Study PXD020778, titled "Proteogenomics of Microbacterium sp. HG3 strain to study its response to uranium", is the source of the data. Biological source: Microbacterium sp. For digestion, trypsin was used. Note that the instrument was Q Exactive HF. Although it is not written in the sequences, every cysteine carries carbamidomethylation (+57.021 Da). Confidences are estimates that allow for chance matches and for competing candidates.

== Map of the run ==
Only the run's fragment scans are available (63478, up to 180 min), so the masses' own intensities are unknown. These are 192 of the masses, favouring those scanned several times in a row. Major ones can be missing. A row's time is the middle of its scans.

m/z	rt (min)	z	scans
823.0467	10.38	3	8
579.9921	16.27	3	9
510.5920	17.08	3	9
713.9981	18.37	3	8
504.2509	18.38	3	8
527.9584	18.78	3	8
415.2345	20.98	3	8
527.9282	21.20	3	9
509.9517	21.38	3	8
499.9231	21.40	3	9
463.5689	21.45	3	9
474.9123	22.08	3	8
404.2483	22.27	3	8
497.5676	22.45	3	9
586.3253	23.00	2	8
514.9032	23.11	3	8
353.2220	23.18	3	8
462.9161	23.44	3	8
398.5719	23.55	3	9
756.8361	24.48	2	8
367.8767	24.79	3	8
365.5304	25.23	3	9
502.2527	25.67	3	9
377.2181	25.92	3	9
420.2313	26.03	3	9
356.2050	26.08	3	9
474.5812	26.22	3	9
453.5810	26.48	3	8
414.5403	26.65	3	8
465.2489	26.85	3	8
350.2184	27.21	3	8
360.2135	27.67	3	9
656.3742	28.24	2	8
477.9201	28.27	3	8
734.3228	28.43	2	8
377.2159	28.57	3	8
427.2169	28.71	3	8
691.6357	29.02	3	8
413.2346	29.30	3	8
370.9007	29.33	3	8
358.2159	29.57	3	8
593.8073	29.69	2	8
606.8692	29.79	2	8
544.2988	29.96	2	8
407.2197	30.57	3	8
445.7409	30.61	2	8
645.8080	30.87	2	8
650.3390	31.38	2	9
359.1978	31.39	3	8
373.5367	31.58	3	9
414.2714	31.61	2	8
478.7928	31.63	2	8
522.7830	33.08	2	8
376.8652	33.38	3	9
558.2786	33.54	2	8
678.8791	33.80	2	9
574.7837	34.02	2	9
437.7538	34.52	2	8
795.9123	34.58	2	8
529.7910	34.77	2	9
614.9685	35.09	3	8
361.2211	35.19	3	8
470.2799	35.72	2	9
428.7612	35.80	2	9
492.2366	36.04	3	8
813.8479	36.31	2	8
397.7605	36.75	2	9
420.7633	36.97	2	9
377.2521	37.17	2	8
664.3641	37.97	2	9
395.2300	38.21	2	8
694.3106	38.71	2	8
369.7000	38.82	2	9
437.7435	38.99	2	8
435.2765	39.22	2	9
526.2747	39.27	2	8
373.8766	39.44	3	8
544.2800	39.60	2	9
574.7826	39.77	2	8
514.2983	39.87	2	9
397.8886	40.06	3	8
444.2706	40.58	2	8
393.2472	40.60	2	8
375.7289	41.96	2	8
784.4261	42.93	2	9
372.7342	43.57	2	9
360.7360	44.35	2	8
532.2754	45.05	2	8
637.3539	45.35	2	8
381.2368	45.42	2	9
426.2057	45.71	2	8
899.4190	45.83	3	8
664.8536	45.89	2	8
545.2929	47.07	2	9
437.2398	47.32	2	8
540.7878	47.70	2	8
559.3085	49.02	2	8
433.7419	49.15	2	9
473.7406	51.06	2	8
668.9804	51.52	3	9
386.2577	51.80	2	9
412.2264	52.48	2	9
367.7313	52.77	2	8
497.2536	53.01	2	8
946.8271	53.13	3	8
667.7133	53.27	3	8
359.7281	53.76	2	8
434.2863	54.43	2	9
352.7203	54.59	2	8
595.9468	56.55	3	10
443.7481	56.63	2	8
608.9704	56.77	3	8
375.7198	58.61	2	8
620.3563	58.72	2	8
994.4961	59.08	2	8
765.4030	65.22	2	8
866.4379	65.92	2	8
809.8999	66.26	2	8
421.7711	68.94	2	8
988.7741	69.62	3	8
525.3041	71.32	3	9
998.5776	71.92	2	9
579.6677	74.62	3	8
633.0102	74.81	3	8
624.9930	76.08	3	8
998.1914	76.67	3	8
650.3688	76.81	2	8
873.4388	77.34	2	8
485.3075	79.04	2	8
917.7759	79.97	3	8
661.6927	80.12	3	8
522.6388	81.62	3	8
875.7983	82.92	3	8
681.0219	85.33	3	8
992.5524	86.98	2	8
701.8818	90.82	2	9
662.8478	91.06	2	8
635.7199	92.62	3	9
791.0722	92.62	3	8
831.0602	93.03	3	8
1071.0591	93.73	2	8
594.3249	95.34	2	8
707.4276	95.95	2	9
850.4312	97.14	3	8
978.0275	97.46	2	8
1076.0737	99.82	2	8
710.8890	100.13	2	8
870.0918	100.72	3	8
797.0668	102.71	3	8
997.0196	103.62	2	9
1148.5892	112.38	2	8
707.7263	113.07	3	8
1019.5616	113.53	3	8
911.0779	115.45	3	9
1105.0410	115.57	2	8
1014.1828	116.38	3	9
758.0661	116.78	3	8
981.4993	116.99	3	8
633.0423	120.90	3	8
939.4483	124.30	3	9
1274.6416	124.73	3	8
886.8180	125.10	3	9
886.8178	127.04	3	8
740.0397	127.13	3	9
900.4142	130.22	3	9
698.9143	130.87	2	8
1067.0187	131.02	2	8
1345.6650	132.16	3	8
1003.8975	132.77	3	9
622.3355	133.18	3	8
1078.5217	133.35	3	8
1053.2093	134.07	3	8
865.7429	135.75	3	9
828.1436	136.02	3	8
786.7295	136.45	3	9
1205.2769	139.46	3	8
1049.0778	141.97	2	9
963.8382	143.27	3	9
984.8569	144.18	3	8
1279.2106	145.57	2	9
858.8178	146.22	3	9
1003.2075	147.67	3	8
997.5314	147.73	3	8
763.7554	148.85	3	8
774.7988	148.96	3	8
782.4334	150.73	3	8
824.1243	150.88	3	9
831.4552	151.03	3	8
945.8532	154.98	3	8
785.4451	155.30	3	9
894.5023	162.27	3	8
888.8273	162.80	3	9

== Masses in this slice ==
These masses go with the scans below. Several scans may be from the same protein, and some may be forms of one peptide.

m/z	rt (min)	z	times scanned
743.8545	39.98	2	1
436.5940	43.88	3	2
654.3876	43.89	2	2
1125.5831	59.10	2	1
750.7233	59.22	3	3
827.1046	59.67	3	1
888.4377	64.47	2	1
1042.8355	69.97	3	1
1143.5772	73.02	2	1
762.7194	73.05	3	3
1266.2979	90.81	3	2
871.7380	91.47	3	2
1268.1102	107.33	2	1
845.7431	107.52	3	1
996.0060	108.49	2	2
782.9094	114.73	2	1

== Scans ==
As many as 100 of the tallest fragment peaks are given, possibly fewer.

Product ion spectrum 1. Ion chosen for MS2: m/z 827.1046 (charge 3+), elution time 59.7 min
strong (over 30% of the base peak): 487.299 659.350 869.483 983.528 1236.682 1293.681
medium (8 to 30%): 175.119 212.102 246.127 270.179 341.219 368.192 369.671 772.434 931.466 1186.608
Ranked matches:
1) CLHALAGHALAAGPGVNPIGDAALGR: 0.90
Identified fragments: 175.119 y1, 212.102 NP internal, 246.127 a2, 368.192 PGVN internal, 487.299 y5, 659.350 y7, 772.434 y8, 869.483 y9, 931.466 b9, 983.528 y10, 1186.608 b12, 1236.682 y13, 1293.681 y14

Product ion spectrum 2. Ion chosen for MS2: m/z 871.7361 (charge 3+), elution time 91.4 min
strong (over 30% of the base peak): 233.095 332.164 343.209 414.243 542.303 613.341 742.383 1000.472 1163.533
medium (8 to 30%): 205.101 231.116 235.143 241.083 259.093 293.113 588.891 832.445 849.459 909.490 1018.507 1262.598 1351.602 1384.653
Ranked matches:
1) TMVYLGLADEEEVYEEEAQAPAR: 0.99
Identified fragments: 205.101 a2, 231.116 MV internal, 233.095 b2, 241.083 EE-H2O internal, 259.093 EE internal, 293.113 YE internal, 332.164 b3, 343.209 y3, 414.243 y4, 542.303 y5, 613.341 y6, 742.383 y7, 849.459 b8, 1000.472 y9, 1163.533 y10, 1262.598 y11, 1351.602 b12

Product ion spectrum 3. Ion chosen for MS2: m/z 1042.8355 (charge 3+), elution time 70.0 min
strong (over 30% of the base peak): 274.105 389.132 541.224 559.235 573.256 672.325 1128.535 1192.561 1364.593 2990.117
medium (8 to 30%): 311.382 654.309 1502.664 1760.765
Ranked matches:
1) AIDGTDVPVVAQSICVHGDSPGSVAM[Oxidation]AAETR: 0.60
Identified fragments: 274.105 DGT internal, 389.132 DGTD internal, 573.256 b6, 654.309 y13(2+), 672.325 b7, 1192.561 y12, 1364.593 y14, 1760.765 y17

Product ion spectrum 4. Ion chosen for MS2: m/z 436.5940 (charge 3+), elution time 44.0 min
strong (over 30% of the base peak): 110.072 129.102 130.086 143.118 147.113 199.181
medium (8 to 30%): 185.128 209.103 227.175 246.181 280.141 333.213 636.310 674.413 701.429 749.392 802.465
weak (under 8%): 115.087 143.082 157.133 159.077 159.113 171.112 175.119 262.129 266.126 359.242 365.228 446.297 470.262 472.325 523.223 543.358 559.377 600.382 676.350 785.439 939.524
Ranked matches:
1) LLAAHQDLLSVK: 0.99
Identified fragments: 110.072 imm. H, 115.087 AA-CO internal, 129.102 y1-H2O, 130.086 y1-NH3, 143.082 AA internal, 147.113 y1, 157.133 LA-CO internal, 185.128 LA internal, 199.181 a2, 209.103 AH internal, 227.175 b2, 246.181 y2, 266.126 HQ internal, 280.141 AAH internal, 333.213 y3, 446.297 y4, 470.262 y8(2+), 559.377 y5, 674.413 y6, 749.392 b7, 785.439 y7-NH3, 802.465 y7, 939.524 y8
Likely interfering peptide: GLTGAILAR (2+, m/z 436.27): 171.112 b2, 175.119 y1, 359.242 y3, 472.325 y4, 543.358 y5, 600.382 y6, 701.429 y7

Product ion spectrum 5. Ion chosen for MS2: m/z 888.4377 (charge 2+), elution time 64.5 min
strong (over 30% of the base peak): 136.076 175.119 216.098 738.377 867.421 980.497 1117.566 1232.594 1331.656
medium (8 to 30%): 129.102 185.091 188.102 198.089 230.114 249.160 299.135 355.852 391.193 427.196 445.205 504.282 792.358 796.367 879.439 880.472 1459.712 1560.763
Ranked matches:
1) NTTQVDHLESFLSER: 0.90
Identified fragments: 175.119 y1, 188.102 a2, 198.089 b2-H2O, 216.098 b2, 230.114 TQ internal, 299.135 b3-H2O, 391.193 y3, 427.196 b4-H2O, 445.205 b4, 504.282 y4, 738.377 y6, 796.367 b7, 867.421 y7, 879.439 parent-H2O(2+), 980.497 y8, 1117.566 y9, 1232.594 y10, 1331.656 y11, 1459.712 y12, 1560.763 y13

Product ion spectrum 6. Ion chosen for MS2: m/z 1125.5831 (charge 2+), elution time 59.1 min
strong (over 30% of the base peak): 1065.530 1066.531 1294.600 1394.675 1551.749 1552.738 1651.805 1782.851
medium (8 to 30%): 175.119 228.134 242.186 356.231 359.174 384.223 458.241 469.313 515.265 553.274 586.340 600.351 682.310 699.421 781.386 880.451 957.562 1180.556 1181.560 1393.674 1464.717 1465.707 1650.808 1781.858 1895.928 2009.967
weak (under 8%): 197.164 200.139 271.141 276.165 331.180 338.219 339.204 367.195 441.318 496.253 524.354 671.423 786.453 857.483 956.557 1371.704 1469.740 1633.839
Ranked matches:
1) LKNLMVSAVNDGQVVEGGYTR: 0.99
Identified fragments: 175.119 y1, 200.139 NL-CO internal, 228.134 NL internal, 242.186 b2, 276.165 y2, 338.219 b3-H2O, 339.204 b3-NH3, 356.231 b3, 359.174 NLM internal, 384.223 GQVV internal, 441.318 a4, 458.241 NLMV internal, 469.313 b4, 496.253 y4, 553.274 y5, 600.351 b5, 671.423 a6, 682.310 y6, 699.421 b6, 781.386 y7, 786.453 b7, 857.483 b8, 880.451 y8, 956.557 b9, 1065.530 y10, 1066.531 y10 isotope, 1180.556 y11, 1181.560 y11 isotope, 1294.600 y12, 1393.674 y13, 1394.675 y13 isotope, 1464.717 y14, 1551.749 y15, 1650.808 y16, 1651.805 y16 isotope, 1781.858 y17

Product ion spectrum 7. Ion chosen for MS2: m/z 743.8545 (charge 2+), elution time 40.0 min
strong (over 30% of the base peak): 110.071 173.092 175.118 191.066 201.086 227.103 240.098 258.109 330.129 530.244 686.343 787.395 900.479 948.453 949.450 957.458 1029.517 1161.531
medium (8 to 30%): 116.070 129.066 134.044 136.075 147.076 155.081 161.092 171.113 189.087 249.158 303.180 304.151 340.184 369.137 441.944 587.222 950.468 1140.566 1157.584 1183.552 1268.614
Ranked matches:
1) AEEQELTRPEIGD: 0.99
Identified fragments: 134.044 y1, 171.113 IG internal, 173.092 a2, 191.066 y2, 201.086 b2, 227.103 PE internal, 240.098 EQ-H2O internal, 258.109 EQ internal, 304.151 y3, 330.129 b3, 340.184 PEI internal, 530.244 y5, 587.222 b5, 686.343 y6, 787.395 y7, 900.479 y8, 957.458 b8, 1029.517 y9, 1157.584 y10, 1183.552 b10, 1268.614 y11-H2O

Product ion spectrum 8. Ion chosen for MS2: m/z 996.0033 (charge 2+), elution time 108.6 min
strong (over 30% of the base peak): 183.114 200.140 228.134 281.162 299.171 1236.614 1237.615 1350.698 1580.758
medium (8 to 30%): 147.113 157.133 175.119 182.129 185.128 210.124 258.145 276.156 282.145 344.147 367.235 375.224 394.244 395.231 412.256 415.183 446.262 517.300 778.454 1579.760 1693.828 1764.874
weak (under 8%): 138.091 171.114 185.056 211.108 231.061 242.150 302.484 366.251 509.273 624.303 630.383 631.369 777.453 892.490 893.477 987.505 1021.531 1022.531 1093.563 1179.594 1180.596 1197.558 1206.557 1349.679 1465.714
Ranked matches: unknown

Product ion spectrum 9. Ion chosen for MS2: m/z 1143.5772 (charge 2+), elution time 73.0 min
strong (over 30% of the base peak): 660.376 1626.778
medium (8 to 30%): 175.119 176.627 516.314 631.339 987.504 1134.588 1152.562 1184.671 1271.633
Ranked matches:
1) KVLGFDPEEHFAVADDVIER: 0.90
Identified fragments: 175.119 y1, 516.314 y4, 631.339 y5, 660.376 b6, 987.504 y9, 1134.588 y10, 1152.562 b10, 1271.633 y11, 1626.778 y14

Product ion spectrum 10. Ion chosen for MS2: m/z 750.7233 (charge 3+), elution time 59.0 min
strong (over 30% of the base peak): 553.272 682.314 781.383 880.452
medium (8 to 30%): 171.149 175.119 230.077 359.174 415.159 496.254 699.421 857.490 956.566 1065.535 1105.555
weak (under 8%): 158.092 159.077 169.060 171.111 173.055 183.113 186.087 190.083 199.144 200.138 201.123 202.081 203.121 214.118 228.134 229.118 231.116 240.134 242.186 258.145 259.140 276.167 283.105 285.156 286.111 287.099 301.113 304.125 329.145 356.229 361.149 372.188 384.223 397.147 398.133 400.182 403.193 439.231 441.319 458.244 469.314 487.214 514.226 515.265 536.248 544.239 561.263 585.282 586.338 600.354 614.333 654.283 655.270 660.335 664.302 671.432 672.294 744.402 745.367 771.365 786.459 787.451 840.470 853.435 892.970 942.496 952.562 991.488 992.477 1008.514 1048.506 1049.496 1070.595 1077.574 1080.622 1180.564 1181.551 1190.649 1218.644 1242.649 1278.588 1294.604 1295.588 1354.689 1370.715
The same neutral mass as scan 6, in a different charge state and at about the same time. Shared peaks include that scan's y4, y5, y6, y7, y8, y10, y11 and y12.
Ranked matches:
1) LKNLMVSAVNDGQVVEGGYTR: 0.99
Identified fragments: 158.092 y1-NH3, 159.077 SA internal, 171.111 AV internal, 171.149 VV-CO internal, 173.055 DG internal, 175.119 y1, 186.087 GQ internal, 199.144 VV internal, 200.138 NL-CO internal, 201.123 VE-CO internal, 202.081 ND-CO internal, 203.121 MV-CO internal, 214.118 VN internal, 228.134 NL internal, 229.118 VE internal, 230.077 ND internal, 231.116 MV internal, 240.134 VSA-H2O internal, 242.186 b2, 258.145 VSA internal, 259.140 y2-NH3, 276.167 y2, 285.156 AVN internal, 287.099 NDG internal, 301.113 DGQ internal, 329.145 VND internal, 356.229 b3, 359.174 NLM internal, 372.188 SAVN internal, 384.223 GQVV internal, 400.182 AVND internal, 415.159 NDGQ internal, 439.231 y3, 441.319 a4, 458.244 NLMV internal, 469.314 b4, 496.254 y4, 536.248 y5-NH3, 553.272 y5, 600.354 b5, 664.302 y6-H2O, 671.432 a6, 682.314 y6, 699.421 b6, 781.383 y7, 786.459 b7, 840.470 b8-NH3, 857.490 b8, 880.452 y8, 956.566 b9, 991.488 y9-NH3, 1008.514 y9, 1048.506 y10-NH3, 1065.535 y10, 1070.595 b10, 1180.564 y11, 1242.649 b12, 1294.604 y12, 1370.715 b13

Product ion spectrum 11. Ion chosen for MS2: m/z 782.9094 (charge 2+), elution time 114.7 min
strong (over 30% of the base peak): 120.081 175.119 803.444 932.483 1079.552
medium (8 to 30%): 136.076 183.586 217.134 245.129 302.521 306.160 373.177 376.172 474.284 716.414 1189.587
Ranked matches:
1) IGSDLFESIEWLR: 0.90
Identified fragments: 120.081 imm. F, 175.119 y1, 373.177 b4, 474.284 y3, 716.414 y5, 803.444 y6, 932.483 y7, 1079.552 y8

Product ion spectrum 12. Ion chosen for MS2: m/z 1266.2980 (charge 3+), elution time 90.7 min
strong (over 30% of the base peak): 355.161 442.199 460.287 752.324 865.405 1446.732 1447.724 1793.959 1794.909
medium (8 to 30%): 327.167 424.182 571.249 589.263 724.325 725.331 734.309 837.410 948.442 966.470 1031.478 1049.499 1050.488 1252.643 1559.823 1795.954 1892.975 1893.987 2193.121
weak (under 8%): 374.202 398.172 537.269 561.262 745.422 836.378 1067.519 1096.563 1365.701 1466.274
Ranked matches:
1) PAGESFYITTPIYYPSDVPHIGHGYTSVAVDTLAR with an M+2 precursor: 0.90
Identified fragments: 327.167 a4, 355.161 b4, 398.172 SFY internal, 424.182 b5-H2O, 442.199 b5, 460.287 y4, 537.269 PIYY internal, 571.249 b6-H2O, 589.263 b6, 734.309 b7-H2O, 745.422 y7, 752.324 b7, 837.410 a8, 865.405 b8, 948.442 b9-H2O, 966.470 b9, 1049.499 b10-H2O, 1067.519 b10, 1096.563 y21(2+), 1252.643 y12, 1446.732 y14, 1447.724 y14 isotope, 1559.823 y15, 1793.959 y17, 1892.975 y18, 1893.987 y18 isotope

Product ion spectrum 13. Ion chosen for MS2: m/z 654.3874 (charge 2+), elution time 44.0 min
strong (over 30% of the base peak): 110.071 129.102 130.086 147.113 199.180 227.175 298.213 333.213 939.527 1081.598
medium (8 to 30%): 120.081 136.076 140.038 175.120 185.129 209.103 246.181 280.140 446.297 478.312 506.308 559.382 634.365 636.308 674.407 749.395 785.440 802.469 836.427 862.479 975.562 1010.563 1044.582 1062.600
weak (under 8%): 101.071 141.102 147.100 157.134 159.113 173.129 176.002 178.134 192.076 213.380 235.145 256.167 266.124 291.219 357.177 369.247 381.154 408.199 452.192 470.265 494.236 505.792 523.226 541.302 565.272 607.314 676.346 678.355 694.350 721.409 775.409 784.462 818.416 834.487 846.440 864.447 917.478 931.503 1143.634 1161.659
Same neutral mass as scan 4, in a different charge state and at about the same time. The peaks in common include that scan's y2, y3, y4, y5, y6, y7, y8 and y8(2+).
Ranked matches:
1) LLAAHQDLLSVK: 0.99
Identified fragments: 101.071 imm. Q, 110.071 imm. H, 129.102 y1-H2O, 130.086 y1-NH3, 147.113 y1, 157.134 LA-CO internal, 185.129 LA internal, 199.180 a2, 209.103 AH internal, 227.175 b2, 246.181 y2, 256.167 LAA internal, 266.124 HQ internal, 280.140 AAH internal, 298.213 b3, 333.213 y3, 357.177 QDL internal, 369.247 b4, 381.154 HQD internal, 408.199 AAHQ internal, 446.297 y4, 452.192 AHQD internal, 470.265 y8(2+), 478.312 a5, 494.236 HQDL internal, 506.308 b5, 541.302 y10(2+), 559.382 y5, 634.365 b6, 674.407 y6, 749.395 b7, 784.462 y7-H2O, 785.440 y7-NH3, 802.469 y7, 834.487 a8, 862.479 b8, 939.527 y8, 975.562 b9, 1010.563 y9, 1044.582 b10-H2O, 1062.600 b10, 1081.598 y10, 1161.659 b11

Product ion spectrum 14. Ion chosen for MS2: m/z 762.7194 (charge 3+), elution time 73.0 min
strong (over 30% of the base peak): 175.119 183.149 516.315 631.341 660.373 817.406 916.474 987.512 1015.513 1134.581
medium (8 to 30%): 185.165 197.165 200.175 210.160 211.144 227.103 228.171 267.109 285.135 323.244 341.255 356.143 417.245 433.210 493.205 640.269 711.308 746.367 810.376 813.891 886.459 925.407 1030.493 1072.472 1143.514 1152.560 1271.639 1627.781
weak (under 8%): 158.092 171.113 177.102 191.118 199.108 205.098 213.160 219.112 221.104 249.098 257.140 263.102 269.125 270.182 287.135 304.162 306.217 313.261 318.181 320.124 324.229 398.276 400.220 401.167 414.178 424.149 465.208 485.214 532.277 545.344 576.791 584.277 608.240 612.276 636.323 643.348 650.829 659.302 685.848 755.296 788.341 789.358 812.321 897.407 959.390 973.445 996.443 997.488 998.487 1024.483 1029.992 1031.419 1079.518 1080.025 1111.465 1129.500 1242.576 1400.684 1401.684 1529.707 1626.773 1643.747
Same neutral mass as scan 9, at another charge and at about the same time. Shared peaks include scan 9's b10, y1, y4, y5, y9, y10, y11 and y14.
Ranked matches:
1) KVLGFDPEEHFAVADDVIER: 0.99
Identified fragments: 158.092 y1-NH3, 171.113 LG internal, 175.119 y1, 177.102 GF-CO internal, 185.165 VL-CO internal, 191.118 FA-CO internal, 199.108 PE-CO internal, 200.175 a2, 205.098 GF internal, 210.160 b2-H2O, 211.144 b2-NH3, 213.160 VL internal, 219.112 FA internal, 227.103 PE internal, 228.171 b2, 249.098 EH-H2O internal, 257.140 HF-CO internal, 263.102 FD internal, 267.109 EH internal, 270.182 VLG internal, 285.135 HF internal, 287.135 y2-NH3, 304.162 y2, 313.261 a3, 318.181 LGF internal, 320.124 GFD internal, 323.244 b3-H2O, 324.229 b3-NH3, 341.255 b3, 356.143 PEE internal, 398.276 b4, 400.220 y3-NH3, 401.167 VADD internal, 414.178 EHF internal, 417.245 y3, 433.210 LGFD internal, 485.214 EHFA internal, 493.205 PEEH internal, 516.315 y4, 545.344 b5, 576.791 b10(2+), 631.341 y5, 636.323 y11(2+), 640.269 PEEHF internal, 643.348 b6-NH3, 660.373 b6, 685.848 b12(2+), 711.308 PEEHFA internal, 746.367 y6, 813.891 y14(2+), 817.406 y7, 886.459 b8, 916.474 y8, 973.445 y17(2+), 987.512 y9, 997.488 b9-H2O, 998.487 b9-NH3, 1015.513 b9, 1029.992 y18(2+), 1030.493 y18(2+) isotope, 1079.518 y19(2+), 1080.025 y19(2+) isotope, 1134.581 y10, 1152.560 b10, 1271.639 y11, 1400.684 y12, 1401.684 y12 isotope, 1529.707 y13, 1626.773 y14, 1627.781 y14 isotope

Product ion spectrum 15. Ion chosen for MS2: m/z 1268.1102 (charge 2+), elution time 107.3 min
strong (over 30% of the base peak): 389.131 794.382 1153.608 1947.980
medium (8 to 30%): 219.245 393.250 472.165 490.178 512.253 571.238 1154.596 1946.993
Ranked matches:
1) TGDDTVPPVVLTMTQADPWSNYK: 0.60
Identified fragments: 389.131 b4, 393.250 VPPV internal, 472.165 b5-H2O, 490.178 b5, 571.238 b6-H2O, 794.382 y6, 1946.993 y17

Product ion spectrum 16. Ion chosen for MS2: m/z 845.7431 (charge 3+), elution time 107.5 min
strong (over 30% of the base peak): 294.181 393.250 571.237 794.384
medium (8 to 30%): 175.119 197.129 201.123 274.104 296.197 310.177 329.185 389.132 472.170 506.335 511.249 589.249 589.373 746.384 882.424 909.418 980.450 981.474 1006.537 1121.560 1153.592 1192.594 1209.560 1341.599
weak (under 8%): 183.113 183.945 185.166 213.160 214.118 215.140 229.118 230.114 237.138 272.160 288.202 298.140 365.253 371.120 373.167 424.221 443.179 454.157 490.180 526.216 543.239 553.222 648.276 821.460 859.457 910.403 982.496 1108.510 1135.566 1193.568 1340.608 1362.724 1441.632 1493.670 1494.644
Ranked matches:
1) TGDDTVPPVVLTMTQADPWSNYK: 0.99
Identified fragments: 183.113 TV-H2O internal, 185.166 VL-CO internal, 197.129 VP internal, 201.123 TV internal, 213.160 VL internal, 215.140 LT internal, 230.114 TQ internal, 274.104 b3, 294.181 VPP internal, 296.197 PVV internal, 310.177 y2, 371.120 b4-H2O, 389.132 b4, 393.250 VPPV internal, 424.221 y3, 472.170 b5-H2O, 490.180 b5, 506.335 PPVVL internal, 511.249 y4, 571.237 b6-H2O, 589.249 b6, 648.276 PWSNY internal, 794.384 y6, 882.424 b9, 909.418 y7, 980.450 y8, 1108.510 y9, 1209.560 y10, 1340.608 y11

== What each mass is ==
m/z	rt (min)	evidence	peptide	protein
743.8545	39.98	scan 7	AEEQELTRPEIGD	-
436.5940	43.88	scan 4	LLAAHQDLLSVK	Glycosyl transferase (A0ACD4B189)
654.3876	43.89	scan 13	LLAAHQDLLSVK	Glycosyl transferase (A0ACD4B189)
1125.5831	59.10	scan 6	LKNLMVSAVNDGQVVEGGYTR	-
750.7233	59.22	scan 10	LKNLMVSAVNDGQVVEGGYTR	-
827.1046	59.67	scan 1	CLHALAGHALAAGPGVNPIGDAALGR	-
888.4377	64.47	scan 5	NTTQVDHLESFLSER	-
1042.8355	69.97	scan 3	AIDGTDVPVVAQSICVHGDSPGSVAM[Oxidation]AAETR (uncertain)	-
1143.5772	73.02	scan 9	KVLGFDPEEHFAVADDVIER	-
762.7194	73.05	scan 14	KVLGFDPEEHFAVADDVIER	-
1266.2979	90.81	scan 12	PAGESFYITTPIYYPSDVPHIGHGYTSVAVDTLAR with an M+2 precursor	-
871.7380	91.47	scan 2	TMVYLGLADEEEVYEEEAQAPAR	-
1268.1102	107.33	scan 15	TGDDTVPPVVLTMTQADPWSNYK (uncertain)	Glycosyl transferase (A0ACD4B189), if the peptide is right
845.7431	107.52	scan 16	TGDDTVPPVVLTMTQADPWSNYK	Glycosyl transferase (A0ACD4B189)
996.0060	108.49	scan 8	not assigned	-
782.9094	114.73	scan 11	IGSDLFESIEWLR	-

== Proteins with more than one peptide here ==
- Scans 4, 13 and 16: 2 peptides of Glycosyl transferase (NMQ05_09545, A0ACD4B189, Microbacterium maritypicum). These scans cover residues 446-468 and 648-659 of its 662 residues. Scan 15 may belong here too.